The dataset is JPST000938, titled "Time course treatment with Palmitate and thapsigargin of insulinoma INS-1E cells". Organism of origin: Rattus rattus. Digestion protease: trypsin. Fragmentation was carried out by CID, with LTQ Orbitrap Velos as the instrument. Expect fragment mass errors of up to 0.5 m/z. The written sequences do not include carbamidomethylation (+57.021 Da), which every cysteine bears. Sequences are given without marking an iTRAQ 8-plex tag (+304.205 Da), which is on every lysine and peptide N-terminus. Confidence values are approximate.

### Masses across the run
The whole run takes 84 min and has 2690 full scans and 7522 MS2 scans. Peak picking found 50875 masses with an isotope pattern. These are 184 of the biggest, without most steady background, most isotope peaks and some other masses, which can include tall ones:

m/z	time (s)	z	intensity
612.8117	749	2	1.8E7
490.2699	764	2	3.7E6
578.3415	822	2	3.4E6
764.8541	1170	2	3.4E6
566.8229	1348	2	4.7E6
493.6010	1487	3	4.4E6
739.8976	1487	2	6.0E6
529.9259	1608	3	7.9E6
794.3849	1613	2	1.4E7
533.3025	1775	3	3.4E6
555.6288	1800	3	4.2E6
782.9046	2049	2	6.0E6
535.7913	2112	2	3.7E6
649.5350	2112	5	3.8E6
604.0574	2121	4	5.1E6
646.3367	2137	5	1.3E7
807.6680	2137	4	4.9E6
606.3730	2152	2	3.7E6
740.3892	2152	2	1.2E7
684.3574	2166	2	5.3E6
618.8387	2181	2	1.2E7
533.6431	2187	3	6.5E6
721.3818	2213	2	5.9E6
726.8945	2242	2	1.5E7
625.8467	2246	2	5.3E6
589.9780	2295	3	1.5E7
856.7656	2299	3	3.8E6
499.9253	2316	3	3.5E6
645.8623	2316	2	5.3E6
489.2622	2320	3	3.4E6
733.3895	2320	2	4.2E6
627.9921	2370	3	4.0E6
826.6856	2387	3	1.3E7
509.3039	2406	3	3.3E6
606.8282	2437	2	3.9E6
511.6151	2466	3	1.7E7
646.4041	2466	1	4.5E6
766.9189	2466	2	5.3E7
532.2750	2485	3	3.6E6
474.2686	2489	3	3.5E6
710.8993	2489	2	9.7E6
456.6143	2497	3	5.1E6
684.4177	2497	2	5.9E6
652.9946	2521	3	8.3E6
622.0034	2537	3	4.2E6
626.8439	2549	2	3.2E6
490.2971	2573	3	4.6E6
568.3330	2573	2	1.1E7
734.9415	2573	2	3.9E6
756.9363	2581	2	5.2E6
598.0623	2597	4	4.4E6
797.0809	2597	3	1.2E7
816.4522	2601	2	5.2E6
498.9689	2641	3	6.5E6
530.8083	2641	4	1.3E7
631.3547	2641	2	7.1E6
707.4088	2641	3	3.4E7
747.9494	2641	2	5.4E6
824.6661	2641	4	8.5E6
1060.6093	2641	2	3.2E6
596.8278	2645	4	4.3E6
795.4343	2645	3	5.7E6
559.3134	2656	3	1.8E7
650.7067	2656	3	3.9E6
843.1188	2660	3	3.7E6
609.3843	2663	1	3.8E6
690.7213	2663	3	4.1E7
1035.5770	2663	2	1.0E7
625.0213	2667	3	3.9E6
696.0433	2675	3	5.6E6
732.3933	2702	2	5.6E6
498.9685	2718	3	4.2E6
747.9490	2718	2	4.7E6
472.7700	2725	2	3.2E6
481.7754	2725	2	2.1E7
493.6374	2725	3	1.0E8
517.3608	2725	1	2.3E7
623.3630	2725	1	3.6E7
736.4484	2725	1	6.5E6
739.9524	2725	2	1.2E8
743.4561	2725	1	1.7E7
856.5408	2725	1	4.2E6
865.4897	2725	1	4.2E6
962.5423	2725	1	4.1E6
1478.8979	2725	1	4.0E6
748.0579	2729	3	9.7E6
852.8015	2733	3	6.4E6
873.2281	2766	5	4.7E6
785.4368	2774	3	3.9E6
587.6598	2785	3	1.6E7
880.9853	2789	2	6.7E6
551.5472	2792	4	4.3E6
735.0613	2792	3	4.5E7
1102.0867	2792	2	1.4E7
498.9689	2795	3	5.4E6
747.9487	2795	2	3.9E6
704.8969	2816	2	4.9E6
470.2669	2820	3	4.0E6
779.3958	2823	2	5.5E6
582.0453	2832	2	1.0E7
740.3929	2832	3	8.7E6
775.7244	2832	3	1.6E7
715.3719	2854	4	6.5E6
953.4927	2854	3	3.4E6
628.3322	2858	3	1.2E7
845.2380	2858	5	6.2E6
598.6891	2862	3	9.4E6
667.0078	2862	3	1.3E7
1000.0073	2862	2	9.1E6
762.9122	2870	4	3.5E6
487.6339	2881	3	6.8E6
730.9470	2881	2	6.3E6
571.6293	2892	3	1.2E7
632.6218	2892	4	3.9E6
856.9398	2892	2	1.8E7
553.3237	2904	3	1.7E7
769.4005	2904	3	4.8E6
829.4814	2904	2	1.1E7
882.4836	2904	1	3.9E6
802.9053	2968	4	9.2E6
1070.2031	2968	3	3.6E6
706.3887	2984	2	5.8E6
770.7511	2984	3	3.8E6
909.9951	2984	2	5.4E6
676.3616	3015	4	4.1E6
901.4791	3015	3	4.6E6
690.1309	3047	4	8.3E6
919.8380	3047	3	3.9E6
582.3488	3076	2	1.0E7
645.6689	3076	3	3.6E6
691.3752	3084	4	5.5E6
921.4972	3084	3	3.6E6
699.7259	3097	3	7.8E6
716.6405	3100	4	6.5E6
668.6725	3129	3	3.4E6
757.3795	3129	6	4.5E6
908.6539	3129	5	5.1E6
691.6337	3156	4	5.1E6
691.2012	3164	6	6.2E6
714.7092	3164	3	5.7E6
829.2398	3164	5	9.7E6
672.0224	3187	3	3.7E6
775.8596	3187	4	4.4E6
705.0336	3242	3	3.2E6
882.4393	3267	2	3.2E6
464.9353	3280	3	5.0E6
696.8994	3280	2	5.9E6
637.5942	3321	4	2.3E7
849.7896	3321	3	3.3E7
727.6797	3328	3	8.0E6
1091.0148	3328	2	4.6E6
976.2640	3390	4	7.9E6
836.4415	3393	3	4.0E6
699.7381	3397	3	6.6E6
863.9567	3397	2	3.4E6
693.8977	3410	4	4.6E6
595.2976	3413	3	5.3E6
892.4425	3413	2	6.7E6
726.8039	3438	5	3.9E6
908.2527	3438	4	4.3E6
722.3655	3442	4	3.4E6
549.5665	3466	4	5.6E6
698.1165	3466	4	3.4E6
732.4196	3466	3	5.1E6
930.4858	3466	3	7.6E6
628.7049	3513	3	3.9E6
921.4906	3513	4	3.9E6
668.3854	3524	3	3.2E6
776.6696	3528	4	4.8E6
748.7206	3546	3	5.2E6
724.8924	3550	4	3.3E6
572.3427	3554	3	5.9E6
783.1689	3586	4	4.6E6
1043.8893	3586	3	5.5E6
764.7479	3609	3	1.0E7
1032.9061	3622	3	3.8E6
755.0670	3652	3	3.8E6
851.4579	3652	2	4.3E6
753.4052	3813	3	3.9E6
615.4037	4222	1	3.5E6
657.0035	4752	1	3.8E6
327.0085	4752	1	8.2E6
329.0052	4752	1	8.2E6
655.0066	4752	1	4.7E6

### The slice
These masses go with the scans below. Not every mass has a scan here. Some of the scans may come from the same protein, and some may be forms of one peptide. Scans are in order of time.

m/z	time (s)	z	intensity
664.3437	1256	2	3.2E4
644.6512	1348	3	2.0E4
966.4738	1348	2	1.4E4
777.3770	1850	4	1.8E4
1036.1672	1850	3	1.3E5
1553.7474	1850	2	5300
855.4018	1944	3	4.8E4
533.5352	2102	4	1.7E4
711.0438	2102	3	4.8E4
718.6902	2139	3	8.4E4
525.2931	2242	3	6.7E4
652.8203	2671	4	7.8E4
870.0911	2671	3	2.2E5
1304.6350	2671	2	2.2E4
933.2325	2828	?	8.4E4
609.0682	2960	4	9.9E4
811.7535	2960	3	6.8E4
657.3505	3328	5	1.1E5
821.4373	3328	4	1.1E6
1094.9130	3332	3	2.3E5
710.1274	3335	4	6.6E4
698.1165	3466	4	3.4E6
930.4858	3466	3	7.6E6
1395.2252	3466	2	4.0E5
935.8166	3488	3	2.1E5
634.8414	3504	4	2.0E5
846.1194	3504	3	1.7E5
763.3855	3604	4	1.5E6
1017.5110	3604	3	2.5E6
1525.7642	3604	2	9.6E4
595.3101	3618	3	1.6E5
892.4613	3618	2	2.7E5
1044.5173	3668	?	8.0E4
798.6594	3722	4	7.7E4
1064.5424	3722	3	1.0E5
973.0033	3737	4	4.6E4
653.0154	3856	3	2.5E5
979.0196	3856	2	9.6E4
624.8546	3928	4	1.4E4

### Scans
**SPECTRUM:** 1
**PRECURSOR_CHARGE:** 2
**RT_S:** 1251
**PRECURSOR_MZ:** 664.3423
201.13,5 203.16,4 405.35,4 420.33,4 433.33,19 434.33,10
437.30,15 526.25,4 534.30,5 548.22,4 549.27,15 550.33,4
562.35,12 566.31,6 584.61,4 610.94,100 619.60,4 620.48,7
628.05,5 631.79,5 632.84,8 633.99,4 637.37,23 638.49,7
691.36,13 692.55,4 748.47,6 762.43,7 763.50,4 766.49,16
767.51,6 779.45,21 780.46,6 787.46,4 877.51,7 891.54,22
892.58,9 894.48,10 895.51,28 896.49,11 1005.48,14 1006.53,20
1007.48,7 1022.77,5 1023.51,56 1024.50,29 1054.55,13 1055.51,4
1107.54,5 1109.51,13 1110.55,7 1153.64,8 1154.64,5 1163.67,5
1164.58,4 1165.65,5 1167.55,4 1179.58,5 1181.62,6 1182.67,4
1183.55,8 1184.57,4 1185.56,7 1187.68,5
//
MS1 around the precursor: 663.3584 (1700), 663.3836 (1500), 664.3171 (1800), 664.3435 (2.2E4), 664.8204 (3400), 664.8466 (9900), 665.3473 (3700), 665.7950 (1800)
Labelled peaks:
437.30,y3
566.31,y4
637.37,y5
766.49,y6
895.51,y7
433.33,b1
562.35,b2
691.36,b3
762.43,b4
891.54,b5
1054.55,b6
1153.64,b7
420.33,y3-NH3
549.27,y4-NH3
748.47,y6-H2O
877.51,y7-H2O
405.35,a1
534.30,a2
550.33,y4-NH3 iso1
638.49,y5 iso1
692.55,b3 iso1
763.50,b4 iso1
767.51,y6 iso1
892.58,b5 iso1
896.49,y7 iso1
1055.51,b6 iso1
1154.64,b7 iso1
Likeliest peptide: QEEAEYVR 99%
Source protein: Adapter molecule crk (Crk, Q63768, Rattus norvegicus)

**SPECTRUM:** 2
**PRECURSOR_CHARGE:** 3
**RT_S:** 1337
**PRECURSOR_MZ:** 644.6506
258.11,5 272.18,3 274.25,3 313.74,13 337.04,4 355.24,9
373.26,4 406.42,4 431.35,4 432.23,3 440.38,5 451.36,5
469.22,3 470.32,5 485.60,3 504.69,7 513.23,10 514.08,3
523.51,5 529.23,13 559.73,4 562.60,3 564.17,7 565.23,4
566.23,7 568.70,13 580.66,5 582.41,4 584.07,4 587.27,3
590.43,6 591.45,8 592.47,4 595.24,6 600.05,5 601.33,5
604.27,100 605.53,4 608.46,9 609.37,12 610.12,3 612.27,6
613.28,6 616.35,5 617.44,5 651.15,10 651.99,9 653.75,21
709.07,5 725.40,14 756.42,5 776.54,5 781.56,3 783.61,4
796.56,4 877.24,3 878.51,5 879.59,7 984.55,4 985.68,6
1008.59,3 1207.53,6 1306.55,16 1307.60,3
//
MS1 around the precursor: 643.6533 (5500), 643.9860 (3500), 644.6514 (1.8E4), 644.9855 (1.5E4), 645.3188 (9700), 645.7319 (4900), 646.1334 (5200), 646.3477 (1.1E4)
Labelled peaks:
272.18,y2
529.23,y4
313.74,y5++
725.40,y6
591.45,y10++
1008.59,b6
568.70,b7++
1207.53,b8
1306.55,b9
653.75,b9++
609.37,y5-NH3
604.27,b8++ or b3-H2O
1307.60,b9 iso1
Likeliest peptide: TSEEQEQAVPPCPR 99%
Source protein: Ribosome biogenesis protein BOP1 (Bop1, Q562C2, Rattus norvegicus)

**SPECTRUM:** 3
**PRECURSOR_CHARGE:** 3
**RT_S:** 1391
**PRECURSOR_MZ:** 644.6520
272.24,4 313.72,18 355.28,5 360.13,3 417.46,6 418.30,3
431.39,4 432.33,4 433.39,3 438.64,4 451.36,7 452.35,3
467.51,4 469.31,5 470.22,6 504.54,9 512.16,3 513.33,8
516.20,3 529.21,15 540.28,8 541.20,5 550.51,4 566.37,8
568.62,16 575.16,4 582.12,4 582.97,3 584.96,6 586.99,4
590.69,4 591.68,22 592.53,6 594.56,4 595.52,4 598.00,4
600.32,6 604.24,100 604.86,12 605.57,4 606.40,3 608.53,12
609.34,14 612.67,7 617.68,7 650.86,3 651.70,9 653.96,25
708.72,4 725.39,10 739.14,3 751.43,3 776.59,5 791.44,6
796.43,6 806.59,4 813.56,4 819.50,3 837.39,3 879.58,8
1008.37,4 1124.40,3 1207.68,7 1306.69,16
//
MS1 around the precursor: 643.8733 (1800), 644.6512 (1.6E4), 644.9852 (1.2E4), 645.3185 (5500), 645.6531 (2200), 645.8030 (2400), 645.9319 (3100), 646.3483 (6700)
The same precursor as scan 2. Shared peaks include that scan's b8, b9, b9++, y2, y4, y5++, y6 and y10++.
Labelled peaks:
272.24,y2
529.21,y4
313.72,y5++
725.39,y6
796.43,y7
591.68,y10++
751.43,b4
1008.37,b6
568.62,b7++
1207.68,b8
604.24,b8++
1306.69,b9
653.96,b9++
608.53,y5-H2O
609.34,y5-NH3
Likeliest peptide: TSEEQEQAVPPCPR 99%
Source protein: Ribosome biogenesis protein BOP1 (Bop1, Q562C2, Rattus norvegicus)

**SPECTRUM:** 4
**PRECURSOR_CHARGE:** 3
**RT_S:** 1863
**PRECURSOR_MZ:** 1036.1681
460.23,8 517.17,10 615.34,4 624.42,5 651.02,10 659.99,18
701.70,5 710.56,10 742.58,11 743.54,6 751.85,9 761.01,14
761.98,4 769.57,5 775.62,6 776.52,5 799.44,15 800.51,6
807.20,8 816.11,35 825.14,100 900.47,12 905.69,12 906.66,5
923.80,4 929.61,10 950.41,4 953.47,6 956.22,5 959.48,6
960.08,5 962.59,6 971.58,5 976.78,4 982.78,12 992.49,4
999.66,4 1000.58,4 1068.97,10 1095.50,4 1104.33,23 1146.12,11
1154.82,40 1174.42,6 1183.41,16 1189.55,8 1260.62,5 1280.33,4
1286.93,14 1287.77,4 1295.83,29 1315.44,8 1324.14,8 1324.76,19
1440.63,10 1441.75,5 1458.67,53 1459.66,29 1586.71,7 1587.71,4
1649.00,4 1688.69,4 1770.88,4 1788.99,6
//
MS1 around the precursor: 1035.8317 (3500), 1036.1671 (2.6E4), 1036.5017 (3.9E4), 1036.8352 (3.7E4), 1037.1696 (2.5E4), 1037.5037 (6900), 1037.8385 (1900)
Labelled peaks:
460.23,y5
517.17,y6
742.58,y8
799.44,y9
900.47,y10
971.58,y11
1189.55,y13
1260.62,y14
1458.67,y16
1586.71,y17
1788.99,y19
905.69,b5
624.42,b9++
659.99,b10++
710.56,b11++
761.01,b12++
1649.00,b13
825.14,b13++
959.48,b16++
1068.97,b18++
1104.33,b19++
1154.82,b20++
1183.41,b21++
1295.83,b23++
1324.14,b24++
953.47,y11-H2O
1440.63,y16-H2O
1770.88,y19-H2O
651.02,b10-H2O++
816.11,b13-H2O++
1286.93,b23-H2O++
1315.44,b24-H2O++
743.54,y8 iso1
800.51,y9 iso1
906.66,b5 iso1
1441.75,y16-H2O iso1
1459.66,y16 iso1
1587.71,y17 iso1
Likeliest peptide: SRVEEPSGTATTQPTAM[Oxidation]AATGPQGPGTGE 99%
Source protein: Forkhead box protein K1 (Foxk1, D3ZU55, Rattus norvegicus)

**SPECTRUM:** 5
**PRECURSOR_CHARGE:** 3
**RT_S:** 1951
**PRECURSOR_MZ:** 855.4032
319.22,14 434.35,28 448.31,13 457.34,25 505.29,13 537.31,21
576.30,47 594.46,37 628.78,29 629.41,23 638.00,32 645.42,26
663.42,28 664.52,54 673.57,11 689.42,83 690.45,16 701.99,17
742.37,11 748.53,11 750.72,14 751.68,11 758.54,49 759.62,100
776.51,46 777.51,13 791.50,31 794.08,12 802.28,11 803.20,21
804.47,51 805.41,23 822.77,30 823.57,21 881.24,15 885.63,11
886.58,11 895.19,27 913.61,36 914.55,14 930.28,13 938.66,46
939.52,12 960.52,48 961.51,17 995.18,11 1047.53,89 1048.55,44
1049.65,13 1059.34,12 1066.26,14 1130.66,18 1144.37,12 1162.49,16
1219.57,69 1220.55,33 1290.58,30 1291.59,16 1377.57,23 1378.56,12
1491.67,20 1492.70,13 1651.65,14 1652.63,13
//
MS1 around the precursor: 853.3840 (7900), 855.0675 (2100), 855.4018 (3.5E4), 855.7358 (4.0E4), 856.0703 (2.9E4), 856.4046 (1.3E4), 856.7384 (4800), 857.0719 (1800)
Labelled peaks:
319.22,y3
448.31,y4
576.30,y5
689.42,y6
804.47,y7
960.52,y9
1047.53,y10
1162.49,y11
1219.57,y12
1290.58,y13
1377.57,y14
1491.67,y15
1651.65,y16
895.19,y17++
1066.26,y21++
434.35,b1
505.29,b2
663.42,b4
776.51,b5
913.61,b6
457.34,b6++
537.31,b7++
594.46,b8++
638.00,b9++
673.57,b10++
701.99,b11++
759.62,b12++
803.20,b13++
881.24,b15++
938.66,b16++
1059.34,b18++
645.42,b4-H2O
758.54,b5-H2O
794.08,b13-H2O++
748.53,a5
995.18,y19++ or b17++
690.45,y6 iso1
777.51,b5 iso1
805.41,y7 iso1
914.55,b6 iso1
961.51,y9 iso1
1048.55,y10 iso1
1220.55,y12 iso1
1291.59,y13 iso1
1378.56,y14 iso1
1492.70,y15 iso1
1652.63,y16 iso1
Likeliest peptide: EAASIHCNSAGDSGVDLQEGSR 99%
Source protein: Transforming, acidic coiled-coil containing protein 1 (Tacc1, A0ABK0LGK2, Rattus norvegicus)

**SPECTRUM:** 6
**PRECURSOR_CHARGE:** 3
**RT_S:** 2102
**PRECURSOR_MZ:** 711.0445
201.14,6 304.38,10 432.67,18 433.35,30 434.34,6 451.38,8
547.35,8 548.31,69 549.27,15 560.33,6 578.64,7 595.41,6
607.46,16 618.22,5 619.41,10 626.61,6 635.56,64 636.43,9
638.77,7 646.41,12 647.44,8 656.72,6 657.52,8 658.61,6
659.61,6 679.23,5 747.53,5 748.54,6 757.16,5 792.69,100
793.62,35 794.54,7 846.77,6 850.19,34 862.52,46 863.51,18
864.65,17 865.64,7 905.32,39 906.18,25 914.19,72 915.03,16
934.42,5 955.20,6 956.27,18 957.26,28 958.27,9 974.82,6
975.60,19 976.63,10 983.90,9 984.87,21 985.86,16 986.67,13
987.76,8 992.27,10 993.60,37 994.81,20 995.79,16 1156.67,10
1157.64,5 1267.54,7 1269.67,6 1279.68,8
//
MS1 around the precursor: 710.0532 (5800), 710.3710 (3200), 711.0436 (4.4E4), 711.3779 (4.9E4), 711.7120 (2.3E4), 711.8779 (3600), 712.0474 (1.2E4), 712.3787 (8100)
Labelled peaks:
607.46,y2
304.38,y2++
993.60,y6
1156.67,y7
1269.67,y8
635.56,y8++
757.16,y10++
792.69,y11++
850.19,y12++
433.35,b1
548.31,b2
619.41,b3
747.53,b4
862.52,b5
975.60,b6
1267.54,b8
626.61,y8-H2O++
434.34,b1 iso1
549.27,b2 iso1
863.51,b5 iso1
976.63,b6 iso1
1157.64,y7 iso1
Likeliest peptide: QDAQDLYEAGEKR 99%
Source protein: Annexin A4 (Anxa4, P55260, Rattus norvegicus)

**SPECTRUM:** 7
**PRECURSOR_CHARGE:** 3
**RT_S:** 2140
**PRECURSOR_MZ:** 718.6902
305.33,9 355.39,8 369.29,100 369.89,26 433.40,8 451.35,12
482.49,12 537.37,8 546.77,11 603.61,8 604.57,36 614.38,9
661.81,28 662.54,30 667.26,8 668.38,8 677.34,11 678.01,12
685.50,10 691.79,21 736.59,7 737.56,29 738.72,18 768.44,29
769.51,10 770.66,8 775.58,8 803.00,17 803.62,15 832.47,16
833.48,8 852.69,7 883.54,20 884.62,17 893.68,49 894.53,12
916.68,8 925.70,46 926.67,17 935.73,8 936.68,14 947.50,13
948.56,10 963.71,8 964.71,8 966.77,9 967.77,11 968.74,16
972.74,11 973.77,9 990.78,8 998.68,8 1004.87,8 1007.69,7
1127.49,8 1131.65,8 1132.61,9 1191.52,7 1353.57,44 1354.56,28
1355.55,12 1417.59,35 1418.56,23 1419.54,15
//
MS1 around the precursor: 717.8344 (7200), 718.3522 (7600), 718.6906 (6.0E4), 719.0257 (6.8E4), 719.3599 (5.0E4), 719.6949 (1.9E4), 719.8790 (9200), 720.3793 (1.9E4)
Labelled peaks:
451.35,y3
614.38,y4
685.50,y5
832.47,y6
947.50,y7
1191.52,y9
1417.59,y11
737.56,b1
369.29,b1++
963.71,b3
482.49,b3++
604.57,b5++
661.81,b6++
852.69,b9++
925.70,b10++
990.78,b11++
433.40,y3-H2O
667.26,y5-H2O
668.38,y5-NH3
935.73,a3
833.48,y6 iso1
948.56,y7 iso1
1418.56,y11 iso1
Likeliest peptide: KPEEDDM[Oxidation]AYFER 99%
Source protein: Protein FAM221A (Fam221a, Q4V8D7, Rattus norvegicus)

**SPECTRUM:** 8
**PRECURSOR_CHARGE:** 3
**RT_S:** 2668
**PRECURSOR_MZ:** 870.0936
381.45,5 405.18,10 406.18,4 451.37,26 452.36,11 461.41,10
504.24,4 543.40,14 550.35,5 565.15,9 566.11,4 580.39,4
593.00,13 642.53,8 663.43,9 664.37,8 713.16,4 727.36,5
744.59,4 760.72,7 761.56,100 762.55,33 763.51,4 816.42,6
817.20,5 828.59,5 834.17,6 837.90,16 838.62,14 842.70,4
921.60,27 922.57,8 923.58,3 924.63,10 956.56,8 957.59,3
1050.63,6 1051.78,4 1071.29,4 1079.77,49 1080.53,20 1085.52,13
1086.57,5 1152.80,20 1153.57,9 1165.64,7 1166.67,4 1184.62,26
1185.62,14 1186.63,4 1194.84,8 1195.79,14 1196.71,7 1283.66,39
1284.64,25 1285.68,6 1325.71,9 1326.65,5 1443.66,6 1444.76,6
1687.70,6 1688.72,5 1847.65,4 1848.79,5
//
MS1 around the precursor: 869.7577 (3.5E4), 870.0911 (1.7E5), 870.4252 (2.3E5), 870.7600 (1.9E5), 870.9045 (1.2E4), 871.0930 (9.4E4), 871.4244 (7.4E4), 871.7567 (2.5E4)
Labelled peaks:
451.37,y1
550.35,y2
761.56,y4
381.45,y4++
921.60,y5
461.41,y5++
1050.63,y6
1165.64,y7
1325.71,y8
663.43,y8++
580.39,b2
727.36,b3
828.59,b4
956.56,b5
1085.52,b6
543.40,b6++
1184.62,b7
593.00,b7++
1283.66,b8
642.53,b8++
1443.66,b9
1687.70,b11
924.63,b12++
1079.77,b15++
744.59,y4-NH3
922.57,y5 iso1
957.59,b5 iso1
1051.78,y6 iso1
1086.57,b6 iso1
1185.62,b7 iso1
1284.64,b8 iso1
1326.65,y8 iso1
1444.76,b9 iso1
1688.72,b11 iso1
Likeliest peptide: FQM[Oxidation]TQEVVCDECPNVK 99%
Source protein: DnaJ homolog subfamily B member 11 (Dnajb11, Q6TUG0, Rattus norvegicus)

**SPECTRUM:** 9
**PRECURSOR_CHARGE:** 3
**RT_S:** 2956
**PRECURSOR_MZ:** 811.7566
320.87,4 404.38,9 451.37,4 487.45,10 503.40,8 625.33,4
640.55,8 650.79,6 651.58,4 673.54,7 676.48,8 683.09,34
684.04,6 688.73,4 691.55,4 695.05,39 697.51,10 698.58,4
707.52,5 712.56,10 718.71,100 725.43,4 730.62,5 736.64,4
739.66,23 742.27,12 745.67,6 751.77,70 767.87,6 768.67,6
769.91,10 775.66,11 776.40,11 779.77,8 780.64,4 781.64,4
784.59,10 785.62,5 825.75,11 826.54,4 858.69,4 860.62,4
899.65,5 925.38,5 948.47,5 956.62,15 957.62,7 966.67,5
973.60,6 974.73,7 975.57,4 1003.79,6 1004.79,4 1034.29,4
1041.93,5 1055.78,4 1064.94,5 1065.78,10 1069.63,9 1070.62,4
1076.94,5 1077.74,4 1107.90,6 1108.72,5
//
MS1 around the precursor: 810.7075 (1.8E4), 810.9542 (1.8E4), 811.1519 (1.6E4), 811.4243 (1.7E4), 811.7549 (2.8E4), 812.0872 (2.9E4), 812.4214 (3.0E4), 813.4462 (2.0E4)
Labelled peaks:
784.59,y4
899.65,y5
956.62,y6
1069.63,y7
404.38,b1
503.40,b2
640.55,b3
858.69,b5
973.60,b6
487.45,b6++
683.09,b9++
739.66,b10++
825.75,b12++
695.05,b13+++
718.71,b14+++
751.77,b15+++
785.62,y4 iso1
957.62,y6 iso1
1070.62,y7 iso1
Likeliest peptide: VVHAFDM[Oxidation]EDLGDKAVY 99%
Source protein: CDGSH iron-sulfur domain-containing protein 1 (Cisd1, B0K020, Rattus norvegicus)

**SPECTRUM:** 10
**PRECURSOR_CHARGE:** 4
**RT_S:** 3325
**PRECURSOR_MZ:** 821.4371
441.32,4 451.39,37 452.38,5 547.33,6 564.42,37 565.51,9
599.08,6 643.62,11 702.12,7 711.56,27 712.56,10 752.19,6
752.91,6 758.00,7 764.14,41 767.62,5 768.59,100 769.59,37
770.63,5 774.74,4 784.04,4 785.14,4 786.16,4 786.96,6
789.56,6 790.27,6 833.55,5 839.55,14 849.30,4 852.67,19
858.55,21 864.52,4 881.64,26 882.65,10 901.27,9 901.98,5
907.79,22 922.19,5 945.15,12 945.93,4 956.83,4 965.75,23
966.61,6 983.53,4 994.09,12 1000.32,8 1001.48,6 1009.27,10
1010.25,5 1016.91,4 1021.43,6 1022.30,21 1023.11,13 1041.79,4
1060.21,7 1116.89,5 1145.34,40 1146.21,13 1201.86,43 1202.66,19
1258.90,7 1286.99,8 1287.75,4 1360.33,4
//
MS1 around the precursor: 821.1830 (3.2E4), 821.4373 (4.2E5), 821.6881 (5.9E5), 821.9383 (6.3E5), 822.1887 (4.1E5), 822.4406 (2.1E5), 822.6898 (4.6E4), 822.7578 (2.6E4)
Labelled peaks:
451.39,y1
564.42,y2
711.56,y3
768.59,y4
881.64,y5
441.32,y5++
547.33,b2
922.19,b15++
965.75,b16++
1009.27,b17++
1145.34,b20++
1201.86,b21++
983.53,b6-H2O
786.96,b13-H2O++
1000.32,b17-H2O++
858.55,a5
452.38,y1 iso1
565.51,y2 iso1
712.56,y3 iso1
769.59,y4 iso1
882.65,y5 iso1
Likeliest peptide: IEPELDGSSAVTSHDSSTNGLIGFIK 99%
Source protein: Glucose-6-phosphate isomerase (Gpi, Q6P6V0, Rattus norvegicus)

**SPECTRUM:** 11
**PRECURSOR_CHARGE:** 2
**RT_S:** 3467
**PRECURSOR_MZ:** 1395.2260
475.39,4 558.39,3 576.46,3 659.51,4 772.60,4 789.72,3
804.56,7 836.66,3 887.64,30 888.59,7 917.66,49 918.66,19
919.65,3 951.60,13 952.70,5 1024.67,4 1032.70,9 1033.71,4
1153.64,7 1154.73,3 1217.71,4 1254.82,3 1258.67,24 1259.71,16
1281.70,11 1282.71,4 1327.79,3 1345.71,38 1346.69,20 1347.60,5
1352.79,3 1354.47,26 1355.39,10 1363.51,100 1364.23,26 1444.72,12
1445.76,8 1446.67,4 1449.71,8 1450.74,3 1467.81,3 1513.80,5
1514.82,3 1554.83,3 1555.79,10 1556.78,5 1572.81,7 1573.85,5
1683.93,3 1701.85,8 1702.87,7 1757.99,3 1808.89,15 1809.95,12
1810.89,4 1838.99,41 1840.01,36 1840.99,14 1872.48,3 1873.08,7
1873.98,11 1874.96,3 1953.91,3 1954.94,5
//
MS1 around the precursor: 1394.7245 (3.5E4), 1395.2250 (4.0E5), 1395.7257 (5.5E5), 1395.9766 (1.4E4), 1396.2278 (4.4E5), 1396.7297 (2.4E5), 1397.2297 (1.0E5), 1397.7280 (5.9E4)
Labelled peaks:
804.56,y7
917.66,y8
1032.70,y9
1258.67,y11
1572.81,y14
1701.85,y15
1838.99,y16
1953.91,y17
475.39,b2
576.46,b3
951.60,b6
1217.71,b8
1757.99,b13
659.51,y5-NH3
1554.83,y14-H2O
1555.79,y14-NH3
1683.93,y15-H2O
558.39,b3-H2O
1513.80,b11-H2O
1345.71,y12 or b9
1444.72,b10 or y13
918.66,y8 iso1
952.70,b6 iso1
1033.71,y9 iso1
1259.71,y11 iso1
1556.78,y14-NH3 iso1
1573.85,y14 iso1
1702.87,y15 iso1
1840.01,y16 iso1
1954.94,y17 iso1
Likeliest peptide: GLTM[Oxidation]LDHEQVSPEDLGAQFLIR 99%
Source protein: SUMO-activating enzyme subunit 1 (Sae1, Q6AXQ0, Rattus norvegicus)

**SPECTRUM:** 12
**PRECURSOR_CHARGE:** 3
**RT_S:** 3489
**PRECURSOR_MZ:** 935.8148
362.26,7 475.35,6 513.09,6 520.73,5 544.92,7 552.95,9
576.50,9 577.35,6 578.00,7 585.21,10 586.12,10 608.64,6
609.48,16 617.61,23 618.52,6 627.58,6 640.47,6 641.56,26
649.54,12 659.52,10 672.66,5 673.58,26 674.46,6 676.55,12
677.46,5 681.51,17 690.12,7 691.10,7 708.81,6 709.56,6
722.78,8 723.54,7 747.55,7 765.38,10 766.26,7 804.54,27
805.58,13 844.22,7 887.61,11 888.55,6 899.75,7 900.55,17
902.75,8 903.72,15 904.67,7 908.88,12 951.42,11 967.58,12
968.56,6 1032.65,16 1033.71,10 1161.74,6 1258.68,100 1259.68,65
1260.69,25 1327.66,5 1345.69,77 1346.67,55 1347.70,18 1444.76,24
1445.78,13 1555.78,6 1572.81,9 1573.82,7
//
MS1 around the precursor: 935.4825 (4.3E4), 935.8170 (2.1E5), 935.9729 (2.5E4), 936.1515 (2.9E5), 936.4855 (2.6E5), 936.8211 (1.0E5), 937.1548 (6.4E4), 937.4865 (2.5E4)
Against scan 11, the neutral mass is about 15.99 Da heavier. The peaks in common include scan 11's b2, b3, b6, y7, y9, y11 and y14.
Labelled peaks:
676.55,y5
747.55,y6
804.54,y7
1032.65,y9
1161.74,y10
1258.68,y11
1345.69,y12
673.58,y12++
1444.76,y13
722.78,y13++
1572.81,y14
362.26,b1
475.35,b2
576.50,b3
951.42,b6
552.95,b7++
617.61,b8++
681.51,b9++
887.61,b13++
659.52,y5-NH3
900.55,y8-NH3
1327.66,y12-H2O
1555.78,y14-NH3
765.38,b11-H2O++
677.46,y5 iso1
805.58,y7 iso1
1033.71,y9 iso1
1346.67,y12 iso1
1445.78,y13 iso1
1573.82,y14 iso1
Likeliest peptide: GLTM[Oxidation]LDH[Oxidation]EQVSPEDLGAQFLIR 70%
Source protein: SUMO-activating enzyme subunit 1 (Sae1, Q6AXQ0, Rattus norvegicus), if the peptide is right

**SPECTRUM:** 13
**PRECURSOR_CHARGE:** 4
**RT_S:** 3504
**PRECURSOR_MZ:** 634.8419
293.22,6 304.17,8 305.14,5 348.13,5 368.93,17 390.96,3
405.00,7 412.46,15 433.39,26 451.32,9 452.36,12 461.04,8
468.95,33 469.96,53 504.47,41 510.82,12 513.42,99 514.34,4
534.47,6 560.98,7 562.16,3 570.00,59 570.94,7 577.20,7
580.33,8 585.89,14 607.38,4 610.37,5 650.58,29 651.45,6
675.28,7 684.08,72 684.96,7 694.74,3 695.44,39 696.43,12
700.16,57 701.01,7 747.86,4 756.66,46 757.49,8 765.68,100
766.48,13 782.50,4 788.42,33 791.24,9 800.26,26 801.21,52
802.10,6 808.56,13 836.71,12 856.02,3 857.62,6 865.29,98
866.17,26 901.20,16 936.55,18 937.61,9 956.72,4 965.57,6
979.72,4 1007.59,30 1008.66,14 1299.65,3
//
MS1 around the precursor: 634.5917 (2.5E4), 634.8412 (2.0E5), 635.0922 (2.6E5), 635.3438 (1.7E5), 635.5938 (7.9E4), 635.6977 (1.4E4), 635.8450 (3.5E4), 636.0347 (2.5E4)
Labelled peaks:
607.38,y2
304.17,y2++
368.93,y3++
412.46,y4++
469.96,y5++
513.42,y6++
570.00,y7++
684.08,y9++
765.68,y10++
510.82,y10+++
801.21,y11++
836.71,y12++
865.29,y13++
452.36,b1
580.33,b2
695.44,b3
808.56,b4
433.39,b5++
936.55,b6
468.95,b6++
1007.59,b7
504.47,b7++
585.89,b8++
1299.65,b9
650.58,b9++
700.16,b10++
756.66,b11++
800.26,b12++
857.62,b13++
901.20,b14++
965.57,b15++
610.37,y8-H2O++
856.02,y13-H2O++
791.24,b12-H2O++
696.43,b3 iso1
937.61,b6 iso1
1008.66,b7 iso1
Likeliest peptide: FQDLGAAYEVLSDSEKR 99%
Source protein: DnaJ homolog subfamily B member 11 (Dnajb11, Q6TUG0, Rattus norvegicus)

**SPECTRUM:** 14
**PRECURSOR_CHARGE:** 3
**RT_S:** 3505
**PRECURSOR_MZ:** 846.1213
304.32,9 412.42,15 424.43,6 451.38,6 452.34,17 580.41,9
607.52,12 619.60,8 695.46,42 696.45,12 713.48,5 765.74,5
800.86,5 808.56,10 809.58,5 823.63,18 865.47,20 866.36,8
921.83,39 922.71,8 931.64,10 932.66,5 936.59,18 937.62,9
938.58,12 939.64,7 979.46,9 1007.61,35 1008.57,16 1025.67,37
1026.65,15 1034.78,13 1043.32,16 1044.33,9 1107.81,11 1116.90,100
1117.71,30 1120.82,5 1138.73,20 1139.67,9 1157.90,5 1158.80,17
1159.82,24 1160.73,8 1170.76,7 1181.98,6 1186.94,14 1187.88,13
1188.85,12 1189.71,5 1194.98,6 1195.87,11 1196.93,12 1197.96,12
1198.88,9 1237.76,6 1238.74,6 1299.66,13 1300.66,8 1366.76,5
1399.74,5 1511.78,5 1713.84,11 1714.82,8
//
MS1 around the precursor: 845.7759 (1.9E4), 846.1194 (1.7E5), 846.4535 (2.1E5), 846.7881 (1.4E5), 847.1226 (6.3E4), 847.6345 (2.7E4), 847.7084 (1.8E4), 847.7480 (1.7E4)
Same neutral mass as scan 13, at another charge and at about the same time. Recurring here: scan 13's b6, b7, b9, y2, y2++, y4++, y10++ and y11++.
Labelled peaks:
607.52,y2
304.32,y2++
823.63,y4
412.42,y4++
938.58,y5
1025.67,y6
1138.73,y7
1237.76,y8
619.60,y8++
1366.76,y9
765.74,y10++
800.86,y11++
921.83,y14++
979.46,y15++
1043.32,y16++
452.34,b1
580.41,b2
695.46,b3
808.56,b4
865.47,b5
936.59,b6
1007.61,b7
1170.76,b8
1299.66,b9
1713.84,b13
1181.98,b16++
1120.82,y7-H2O
424.43,a1
696.45,b3 iso1
809.58,b4 iso1
866.36,b5 iso1
937.62,b6 iso1
939.64,y5 iso1
1026.65,y6 iso1
1139.67,y7 iso1
1238.74,y8 iso1
1300.66,b9 iso1
1714.82,b13 iso1
Likeliest peptide: FQDLGAAYEVLSDSEKR 99%
Source protein: DnaJ homolog subfamily B member 11 (Dnajb11, Q6TUG0, Rattus norvegicus)

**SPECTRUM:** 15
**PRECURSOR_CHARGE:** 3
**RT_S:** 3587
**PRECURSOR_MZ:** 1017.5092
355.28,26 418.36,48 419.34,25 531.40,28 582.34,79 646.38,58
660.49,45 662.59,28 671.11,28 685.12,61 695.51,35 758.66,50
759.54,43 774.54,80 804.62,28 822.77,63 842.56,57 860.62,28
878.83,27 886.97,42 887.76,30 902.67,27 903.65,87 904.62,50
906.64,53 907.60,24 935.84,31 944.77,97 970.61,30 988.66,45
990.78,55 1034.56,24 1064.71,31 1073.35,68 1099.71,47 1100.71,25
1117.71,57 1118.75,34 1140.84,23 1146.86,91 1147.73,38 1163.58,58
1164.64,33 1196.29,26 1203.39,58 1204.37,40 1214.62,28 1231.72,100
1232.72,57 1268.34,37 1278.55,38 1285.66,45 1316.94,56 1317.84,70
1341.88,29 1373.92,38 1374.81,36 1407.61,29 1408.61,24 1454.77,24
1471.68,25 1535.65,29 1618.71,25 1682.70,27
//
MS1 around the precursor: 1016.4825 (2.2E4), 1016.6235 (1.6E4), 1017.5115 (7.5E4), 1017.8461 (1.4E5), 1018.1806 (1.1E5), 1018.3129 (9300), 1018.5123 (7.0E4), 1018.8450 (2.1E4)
Labelled peaks:
646.38,y6
906.64,y8
1034.56,y9
1163.58,y10
582.34,y10++
1278.55,y11
1407.61,y12
1535.65,y13
1682.70,y14
1196.29,y20++
418.36,b1
531.40,b2
660.49,b3
860.62,b5
988.66,b6
1117.71,b7
685.12,b9++
758.66,b10++
822.77,b11++
886.97,b12++
944.77,b13++
1073.35,b15++
1146.86,b16++
1203.39,b17++
1316.94,b20++
970.61,b6-H2O
1099.71,b7-H2O
1214.62,b8-NH3
878.83,y22+++ or b12-NH3++
1231.72,b8 or b18++
907.60,y8 iso1
1118.75,b7 iso1
1164.64,y10 iso1
1408.61,y12 iso1
Likeliest peptide: LLESLQENHFQEDEQFLGAVM[Oxidation]PR 99%
Source protein: Selenide, water dikinase 1 (Sephs1, A6JLZ9, Rattus norvegicus)

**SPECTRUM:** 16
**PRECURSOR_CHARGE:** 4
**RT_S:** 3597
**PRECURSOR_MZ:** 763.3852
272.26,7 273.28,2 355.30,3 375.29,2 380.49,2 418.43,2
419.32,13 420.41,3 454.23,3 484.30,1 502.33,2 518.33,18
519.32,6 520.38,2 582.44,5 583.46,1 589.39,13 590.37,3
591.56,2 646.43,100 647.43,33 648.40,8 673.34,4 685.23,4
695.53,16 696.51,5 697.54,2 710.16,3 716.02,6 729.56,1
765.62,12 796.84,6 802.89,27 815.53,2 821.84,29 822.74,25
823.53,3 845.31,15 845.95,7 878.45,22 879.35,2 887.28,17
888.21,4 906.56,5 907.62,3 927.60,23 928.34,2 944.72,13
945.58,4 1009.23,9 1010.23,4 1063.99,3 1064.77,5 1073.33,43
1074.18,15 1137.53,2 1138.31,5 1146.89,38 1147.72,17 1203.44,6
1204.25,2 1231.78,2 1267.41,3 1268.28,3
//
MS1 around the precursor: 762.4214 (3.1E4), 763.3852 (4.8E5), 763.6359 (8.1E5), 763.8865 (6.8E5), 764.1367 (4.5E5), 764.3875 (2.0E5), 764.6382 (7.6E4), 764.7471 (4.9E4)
Same neutral mass as scan 15, in a different charge state and at about the same time. Recurring here: scan 15's b1, b12++, b13++, b15++, b16++, y6, y8 and y10++.
Labelled peaks:
272.26,y2
419.32,y3
518.33,y4
589.39,y5
646.43,y6
906.56,y8
582.44,y10++
418.43,b1
1231.78,b8
887.28,b12++
944.72,b13++
1009.23,b14++
1073.33,b15++
1146.89,b16++
1267.41,b19++
695.53,y12-H2O++
420.41,y3 iso1
519.32,y4 iso1
590.37,y5 iso1
647.43,y6 iso1
907.62,y8 iso1
Likeliest peptide: LLESLQENHFQEDEQFLGAVM[Oxidation]PR 99%
Source protein: Selenide, water dikinase 1 (Sephs1, A6JLZ9, Rattus norvegicus)

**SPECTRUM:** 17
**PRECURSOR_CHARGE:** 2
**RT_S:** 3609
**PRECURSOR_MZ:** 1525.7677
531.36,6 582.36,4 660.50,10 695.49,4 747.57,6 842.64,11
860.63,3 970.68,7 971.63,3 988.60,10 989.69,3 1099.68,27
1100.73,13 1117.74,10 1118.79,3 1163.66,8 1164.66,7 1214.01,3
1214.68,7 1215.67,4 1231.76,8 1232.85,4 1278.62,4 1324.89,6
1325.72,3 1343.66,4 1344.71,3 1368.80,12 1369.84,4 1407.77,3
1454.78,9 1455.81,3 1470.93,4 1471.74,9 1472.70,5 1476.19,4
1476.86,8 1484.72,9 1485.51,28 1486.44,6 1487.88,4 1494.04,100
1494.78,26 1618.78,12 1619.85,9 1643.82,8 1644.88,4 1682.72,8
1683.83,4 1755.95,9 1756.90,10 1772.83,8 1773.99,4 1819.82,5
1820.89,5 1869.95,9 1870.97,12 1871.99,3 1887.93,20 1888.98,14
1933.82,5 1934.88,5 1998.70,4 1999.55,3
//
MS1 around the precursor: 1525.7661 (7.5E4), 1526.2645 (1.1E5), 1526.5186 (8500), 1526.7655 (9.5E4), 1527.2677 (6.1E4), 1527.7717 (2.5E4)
Same neutral mass as scan 15, in a different charge state and at about the same time. The peaks in common include scan 15's b3, b5, b6, b7, y10, y11, y12 and y14.
Labelled peaks:
1163.66,y10
1278.62,y11
1407.77,y12
1682.72,y14
1819.82,y15
1933.82,y16
531.36,b2
660.50,b3
747.57,b4
860.63,b5
988.60,b6
1117.74,b7
1231.76,b8
1368.80,b9
1643.82,b11
1772.83,b12
1887.93,b13
842.64,b5-H2O
970.68,b6-H2O
1099.68,b7-H2O
1214.68,b8-NH3
1755.95,b12-NH3
1869.95,b13-H2O
1870.97,b13-NH3
1487.88,a10
989.69,b6 iso1
1118.79,b7 iso1
1164.66,y10 iso1
1215.67,b8-NH3 iso1
1232.85,b8 iso1
1369.84,b9 iso1
1644.88,b11 iso1
1683.83,y14 iso1
1756.90,b12-NH3 iso1
1773.99,b12 iso1
1820.89,y15 iso1
1871.99,b13-NH3 iso1
1888.98,b13 iso1
1934.88,y16 iso1
Likeliest peptide: LLESLQENHFQEDEQFLGAVM[Oxidation]PR 99%
Source protein: Selenide, water dikinase 1 (Sephs1, A6JLZ9, Rattus norvegicus)

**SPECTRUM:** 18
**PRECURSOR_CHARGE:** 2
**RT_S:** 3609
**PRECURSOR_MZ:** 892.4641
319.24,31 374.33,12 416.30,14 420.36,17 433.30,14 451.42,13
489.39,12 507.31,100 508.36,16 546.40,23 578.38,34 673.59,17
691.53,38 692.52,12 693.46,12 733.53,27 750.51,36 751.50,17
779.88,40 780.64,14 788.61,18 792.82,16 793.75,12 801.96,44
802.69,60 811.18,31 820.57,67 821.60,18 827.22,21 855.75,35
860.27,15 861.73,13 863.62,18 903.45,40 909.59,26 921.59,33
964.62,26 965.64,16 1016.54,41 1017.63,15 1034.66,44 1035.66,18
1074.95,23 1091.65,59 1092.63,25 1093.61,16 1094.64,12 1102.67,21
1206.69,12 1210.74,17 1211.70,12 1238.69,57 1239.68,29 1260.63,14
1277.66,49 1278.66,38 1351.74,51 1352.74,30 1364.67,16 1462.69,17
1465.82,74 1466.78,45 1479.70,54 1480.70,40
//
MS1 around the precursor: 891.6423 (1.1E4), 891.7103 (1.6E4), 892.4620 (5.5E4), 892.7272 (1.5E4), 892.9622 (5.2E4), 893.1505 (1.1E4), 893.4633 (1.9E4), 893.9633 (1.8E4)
Labelled peaks:
319.24,y2
433.30,y3
546.40,y4
693.46,y5
750.51,y6
863.62,y7
964.62,y8
1093.61,y9
1206.69,y10
1277.66,y11
507.31,b2
578.38,b3
691.53,b4
820.57,b5
921.59,b6
1034.66,b7
1091.65,b8
1238.69,b9
1351.74,b10
1465.82,b11
801.96,b12++
416.30,y3-NH3
489.39,b2-H2O
1210.74,a9
508.36,b2 iso1
692.52,b4 iso1
751.50,y6 iso1
821.60,b5 iso1
965.64,y8 iso1
1035.66,b7 iso1
1092.63,b8 iso1
1094.64,y9 iso1
1239.68,b9 iso1
1278.66,y11 iso1
1352.74,b10 iso1
1466.78,b11 iso1
Likeliest peptide: SDALETLGFLNHY 99%
Source protein: Heterogeneous nuclear ribonucleoprotein L (Hnrnpl, F1LQ48, Rattus norvegicus)

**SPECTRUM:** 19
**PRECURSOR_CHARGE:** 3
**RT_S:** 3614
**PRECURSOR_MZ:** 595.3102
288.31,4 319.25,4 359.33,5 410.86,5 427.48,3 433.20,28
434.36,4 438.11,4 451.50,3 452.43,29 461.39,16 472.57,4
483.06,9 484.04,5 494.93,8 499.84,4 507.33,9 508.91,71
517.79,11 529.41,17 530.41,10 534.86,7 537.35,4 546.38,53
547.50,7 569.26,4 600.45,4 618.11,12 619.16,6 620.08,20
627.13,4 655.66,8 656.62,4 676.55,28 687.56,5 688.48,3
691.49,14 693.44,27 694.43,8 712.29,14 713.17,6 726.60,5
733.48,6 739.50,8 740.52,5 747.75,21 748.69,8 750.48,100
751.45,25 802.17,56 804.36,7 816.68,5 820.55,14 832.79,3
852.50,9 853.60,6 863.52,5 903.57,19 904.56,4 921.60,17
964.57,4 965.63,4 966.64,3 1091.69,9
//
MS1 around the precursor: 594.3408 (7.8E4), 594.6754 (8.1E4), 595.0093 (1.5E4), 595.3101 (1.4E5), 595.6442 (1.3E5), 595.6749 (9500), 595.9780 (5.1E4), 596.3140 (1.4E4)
The same neutral mass as scan 18, at another charge and at about the same time. The peaks in common include that scan's b12++, y2, y3, y4, y5, y6, y7 and y8.
Labelled peaks:
319.25,y2
433.20,y3
546.38,y4
693.44,y5
750.48,y6
863.52,y7
964.57,y8
483.06,y8++
507.33,b2
691.49,b4
820.55,b5
921.60,b6
461.39,b6++
517.79,b7++
1091.69,b8
620.08,b9++
676.55,b10++
802.17,b12++
529.41,y4-NH3
903.57,b6-H2O
452.43,b6-H2O++
508.91,b7-H2O++
537.35,b8-H2O++
434.36,y3 iso1
694.43,y5 iso1
751.45,y6 iso1
904.56,b6-H2O iso1
Likeliest peptide: SDALETLGFLNHY 99%
Source protein: Heterogeneous nuclear ribonucleoprotein L (Hnrnpl, F1LQ48, Rattus norvegicus)

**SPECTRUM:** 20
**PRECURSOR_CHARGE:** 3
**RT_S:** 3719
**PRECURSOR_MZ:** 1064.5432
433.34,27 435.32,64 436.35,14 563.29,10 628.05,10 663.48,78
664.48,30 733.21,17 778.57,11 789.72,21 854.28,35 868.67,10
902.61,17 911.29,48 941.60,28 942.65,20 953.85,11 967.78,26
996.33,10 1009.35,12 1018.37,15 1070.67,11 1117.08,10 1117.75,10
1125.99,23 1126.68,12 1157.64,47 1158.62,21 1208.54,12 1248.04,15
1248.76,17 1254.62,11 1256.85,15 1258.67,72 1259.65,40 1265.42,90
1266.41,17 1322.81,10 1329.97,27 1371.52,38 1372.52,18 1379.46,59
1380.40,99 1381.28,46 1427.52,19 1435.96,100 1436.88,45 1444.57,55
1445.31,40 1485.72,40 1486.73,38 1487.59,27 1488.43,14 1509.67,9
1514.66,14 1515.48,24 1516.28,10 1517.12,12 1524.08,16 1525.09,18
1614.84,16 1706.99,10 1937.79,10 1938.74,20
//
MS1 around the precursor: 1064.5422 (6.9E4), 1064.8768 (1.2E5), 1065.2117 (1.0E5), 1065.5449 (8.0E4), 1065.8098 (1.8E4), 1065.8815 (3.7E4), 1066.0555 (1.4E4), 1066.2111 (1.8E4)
Labelled peaks:
435.32,y3
663.48,y5
778.57,y6
1070.67,y8
1157.64,y9
1258.67,y10
1485.72,y12
1614.84,y13
1248.04,y21++
1329.97,y22++
1380.40,y23++
433.34,b1
563.29,b7++
1254.62,b8
628.05,b8++
733.21,b10++
789.72,b11++
1706.99,b12
854.28,b12++
911.29,b13++
967.78,b14++
1018.37,b15++
1125.99,b17++
1265.42,b19++
1379.46,b21++
1435.96,b22++
1509.67,b23++
941.60,y7 or a6
436.35,y3 iso1
664.48,y5 iso1
1158.62,y9 iso1
1259.65,y10 iso1
1486.73,y12 iso1
Likeliest peptide: QTYGNTREPLLENLTSEYDLDLFR 99%
Source protein: Histone acetyltransferase KAT7 (Kat7, Q810T5, Rattus norvegicus)

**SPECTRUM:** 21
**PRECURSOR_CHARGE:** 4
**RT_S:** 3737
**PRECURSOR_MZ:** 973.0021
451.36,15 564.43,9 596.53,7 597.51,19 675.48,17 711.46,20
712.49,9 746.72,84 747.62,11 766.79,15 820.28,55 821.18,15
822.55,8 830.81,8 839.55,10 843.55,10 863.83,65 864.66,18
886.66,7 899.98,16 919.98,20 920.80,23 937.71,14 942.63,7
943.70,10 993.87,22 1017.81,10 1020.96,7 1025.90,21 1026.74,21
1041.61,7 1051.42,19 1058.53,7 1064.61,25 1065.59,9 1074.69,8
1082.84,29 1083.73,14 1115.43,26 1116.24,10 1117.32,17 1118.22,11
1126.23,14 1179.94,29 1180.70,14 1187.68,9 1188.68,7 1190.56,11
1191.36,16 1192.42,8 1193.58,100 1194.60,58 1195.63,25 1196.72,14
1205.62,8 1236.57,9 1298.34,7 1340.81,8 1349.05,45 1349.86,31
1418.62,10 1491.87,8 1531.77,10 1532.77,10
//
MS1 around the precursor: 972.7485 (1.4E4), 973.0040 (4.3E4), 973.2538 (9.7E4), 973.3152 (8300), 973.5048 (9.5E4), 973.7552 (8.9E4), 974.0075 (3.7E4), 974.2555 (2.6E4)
Labelled peaks:
451.36,y1
564.43,y2
711.46,y3
839.55,y4
1491.87,y10
746.72,y10++
820.28,y11++
863.83,y12++
993.87,y14++
1051.42,y15++
1115.43,y16++
1179.94,y17++
1236.57,y18++
1349.05,y20++
1064.61,b7
1193.58,b8
1418.62,b10
1531.77,b11
1025.90,b15++
1082.84,b16++
1126.23,b17++
822.55,y4-NH3
943.70,b14-H2O++
1117.32,b17-H2O++
1190.56,b18-H2O++
712.49,y3 iso1
1065.59,b7 iso1
1532.77,b11 iso1
Likeliest peptide: TLSCP[Oxidation]ANEPQIEQDFISFPSINLQQM[Oxidation]LK 65%
Source protein: Protein O-glucosyltransferase 3 (Poglut3, Q566E5, Rattus norvegicus), if the peptide is right

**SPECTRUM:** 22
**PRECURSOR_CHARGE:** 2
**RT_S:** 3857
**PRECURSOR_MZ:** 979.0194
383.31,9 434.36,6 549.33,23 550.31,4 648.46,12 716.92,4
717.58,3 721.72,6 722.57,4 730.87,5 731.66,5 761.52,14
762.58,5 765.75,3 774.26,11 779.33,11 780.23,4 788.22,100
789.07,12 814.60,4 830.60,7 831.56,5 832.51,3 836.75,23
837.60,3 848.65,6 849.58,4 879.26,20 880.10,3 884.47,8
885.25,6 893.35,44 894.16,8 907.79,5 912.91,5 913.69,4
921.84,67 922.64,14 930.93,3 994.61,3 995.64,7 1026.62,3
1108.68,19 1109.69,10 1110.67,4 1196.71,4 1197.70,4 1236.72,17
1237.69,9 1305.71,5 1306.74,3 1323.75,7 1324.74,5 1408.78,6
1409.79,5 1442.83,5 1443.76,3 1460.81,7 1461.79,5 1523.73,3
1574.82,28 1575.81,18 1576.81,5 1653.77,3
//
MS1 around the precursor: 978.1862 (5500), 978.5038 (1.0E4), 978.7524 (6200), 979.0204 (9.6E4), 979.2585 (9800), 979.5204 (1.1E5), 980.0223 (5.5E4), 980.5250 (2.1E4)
Labelled peaks:
383.31,y4
1196.71,y11
1408.78,y13
434.36,b1
549.33,b2
648.46,b3
761.52,b4
848.65,b5
995.64,b6
1108.68,b7
1236.72,b8
1323.75,b9
1460.81,b10
1574.82,b11
788.22,b11++
836.75,b12++
893.35,b13++
921.84,b14++
830.60,b5-H2O
1305.71,b9-H2O
1442.83,b10-H2O
550.31,b2 iso1
1237.69,b8 iso1
1324.74,b9 iso1
1409.79,y13 iso1
1461.79,b10 iso1
1575.81,b11 iso1
Likeliest peptide: EDVLSFIQSHNPLGP 99%
Source protein: Cap-specific mRNA (nucleoside-2'-O-)-methyltransferase 1 (Cmtr1, Q5U2Z5, Rattus norvegicus)

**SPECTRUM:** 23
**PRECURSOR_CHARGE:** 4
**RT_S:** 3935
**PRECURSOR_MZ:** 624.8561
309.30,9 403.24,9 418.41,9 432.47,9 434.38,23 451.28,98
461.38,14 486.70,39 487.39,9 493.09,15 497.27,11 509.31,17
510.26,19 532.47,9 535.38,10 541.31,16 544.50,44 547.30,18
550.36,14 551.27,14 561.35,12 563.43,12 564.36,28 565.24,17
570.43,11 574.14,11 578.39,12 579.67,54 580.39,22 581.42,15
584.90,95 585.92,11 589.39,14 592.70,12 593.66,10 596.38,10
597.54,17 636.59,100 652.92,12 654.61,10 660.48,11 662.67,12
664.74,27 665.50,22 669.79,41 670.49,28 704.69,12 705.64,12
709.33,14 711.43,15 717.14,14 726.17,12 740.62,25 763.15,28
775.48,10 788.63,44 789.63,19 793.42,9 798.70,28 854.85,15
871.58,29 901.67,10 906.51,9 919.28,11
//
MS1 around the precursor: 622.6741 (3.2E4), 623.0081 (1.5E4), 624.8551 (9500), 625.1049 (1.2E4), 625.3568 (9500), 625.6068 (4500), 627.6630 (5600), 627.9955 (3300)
Labelled peaks:
451.28,y1
564.36,y2
711.43,y3
871.58,y4
584.90,y7++
669.79,y9++
763.15,y11++
798.70,y12++
919.28,y14++
547.30,b2
660.48,b3
788.63,b4
901.67,b5
544.50,b7++
579.67,b8++
636.59,b9++
789.63,b4 iso1
Likeliest peptide: ELLQLADALGPSICM[Oxidation]LK 99%
Source protein: Uridine 5'-monophosphate synthase (Umps, A0ABK0M2N2, Rattus norvegicus)

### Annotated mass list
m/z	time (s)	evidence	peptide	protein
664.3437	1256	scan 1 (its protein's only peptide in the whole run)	QEEAEYVR	Crk (rests on one peptide)
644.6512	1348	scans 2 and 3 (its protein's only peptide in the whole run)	TSEEQEQAVPPCPR	Bop1 (rests on one peptide)
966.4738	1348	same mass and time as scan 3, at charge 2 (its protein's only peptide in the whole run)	TSEEQEQAVPPCPR	Bop1 (rests on one peptide)
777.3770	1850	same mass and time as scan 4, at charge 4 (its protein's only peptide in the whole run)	SRVEEPSGTATTQPTAM[Oxidation]AATGPQGPGTGE	Foxk1 (rests on one peptide)
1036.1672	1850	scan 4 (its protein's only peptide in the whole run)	SRVEEPSGTATTQPTAM[Oxidation]AATGPQGPGTGE	Foxk1 (rests on one peptide)
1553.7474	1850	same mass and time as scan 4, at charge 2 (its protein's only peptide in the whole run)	SRVEEPSGTATTQPTAM[Oxidation]AATGPQGPGTGE	Foxk1 (rests on one peptide)
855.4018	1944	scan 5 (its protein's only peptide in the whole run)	EAASIHCNSAGDSGVDLQEGSR	Tacc1 (rests on one peptide)
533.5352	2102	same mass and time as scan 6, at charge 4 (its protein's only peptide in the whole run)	QDAQDLYEAGEKR	Anxa4 (rests on one peptide)
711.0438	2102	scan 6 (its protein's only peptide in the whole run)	QDAQDLYEAGEKR	Anxa4 (rests on one peptide)
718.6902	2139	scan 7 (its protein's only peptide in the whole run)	KPEEDDM[Oxidation]AYFER	Fam221a (rests on one peptide)
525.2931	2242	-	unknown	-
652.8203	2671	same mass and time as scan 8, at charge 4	FQM[Oxidation]TQEVVCDECPNVK	Dnajb11
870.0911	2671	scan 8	FQM[Oxidation]TQEVVCDECPNVK	Dnajb11
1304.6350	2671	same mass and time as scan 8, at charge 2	FQM[Oxidation]TQEVVCDECPNVK	Dnajb11
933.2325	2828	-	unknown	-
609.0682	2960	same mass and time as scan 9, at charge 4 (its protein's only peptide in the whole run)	VVHAFDM[Oxidation]EDLGDKAVY	Cisd1 (rests on one peptide)
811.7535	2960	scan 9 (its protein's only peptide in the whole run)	VVHAFDM[Oxidation]EDLGDKAVY	Cisd1 (rests on one peptide)
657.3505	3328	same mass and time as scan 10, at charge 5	IEPELDGSSAVTSHDSSTNGLIGFIK	Gpi
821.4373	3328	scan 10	IEPELDGSSAVTSHDSSTNGLIGFIK	Gpi
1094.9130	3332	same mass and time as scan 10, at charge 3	IEPELDGSSAVTSHDSSTNGLIGFIK	Gpi
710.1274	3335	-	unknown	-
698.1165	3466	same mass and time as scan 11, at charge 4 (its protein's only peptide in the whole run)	GLTM[Oxidation]LDHEQVSPEDLGAQFLIR	Sae1 (rests on one peptide)
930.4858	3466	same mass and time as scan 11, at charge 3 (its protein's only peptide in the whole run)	GLTM[Oxidation]LDHEQVSPEDLGAQFLIR	Sae1 (rests on one peptide)
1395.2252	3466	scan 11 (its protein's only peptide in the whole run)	GLTM[Oxidation]LDHEQVSPEDLGAQFLIR	Sae1 (rests on one peptide)
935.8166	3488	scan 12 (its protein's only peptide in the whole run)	GLTM[Oxidation]LDH[Oxidation]EQVSPEDLGAQFLIR (uncertain)	Sae1, if the peptide is right (rests on one peptide)
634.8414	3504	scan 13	FQDLGAAYEVLSDSEKR	Dnajb11
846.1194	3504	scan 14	FQDLGAAYEVLSDSEKR	Dnajb11
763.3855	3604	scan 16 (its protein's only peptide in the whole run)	LLESLQENHFQEDEQFLGAVM[Oxidation]PR	Sephs1 (rests on one peptide)
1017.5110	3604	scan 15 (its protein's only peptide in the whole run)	LLESLQENHFQEDEQFLGAVM[Oxidation]PR	Sephs1 (rests on one peptide)
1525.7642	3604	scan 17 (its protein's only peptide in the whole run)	LLESLQENHFQEDEQFLGAVM[Oxidation]PR	Sephs1 (rests on one peptide)
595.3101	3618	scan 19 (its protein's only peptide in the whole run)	SDALETLGFLNHY	Hnrnpl (rests on one peptide)
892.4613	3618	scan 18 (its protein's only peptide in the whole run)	SDALETLGFLNHY	Hnrnpl (rests on one peptide)
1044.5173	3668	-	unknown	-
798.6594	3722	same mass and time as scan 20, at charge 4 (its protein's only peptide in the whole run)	QTYGNTREPLLENLTSEYDLDLFR	Kat7 (rests on one peptide)
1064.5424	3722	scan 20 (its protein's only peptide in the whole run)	QTYGNTREPLLENLTSEYDLDLFR	Kat7 (rests on one peptide)
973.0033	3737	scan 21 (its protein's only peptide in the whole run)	TLSCP[Oxidation]ANEPQIEQDFISFPSINLQQM[Oxidation]LK (uncertain)	Poglut3, if the peptide is right (rests on one peptide)
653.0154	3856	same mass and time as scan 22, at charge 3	EDVLSFIQSHNPLGP	Cmtr1
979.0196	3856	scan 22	EDVLSFIQSHNPLGP	Cmtr1
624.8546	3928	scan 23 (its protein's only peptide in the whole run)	ELLQLADALGPSICM[Oxidation]LK	Umps (rests on one peptide)

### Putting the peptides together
- Scans 8, 13 and 14: 2 peptides of DnaJ homolog subfamily B member 11 (Dnajb11, Q6TUG0, Rattus norvegicus). These scans cover residues 67-83 and 185-200 of its 358 residues.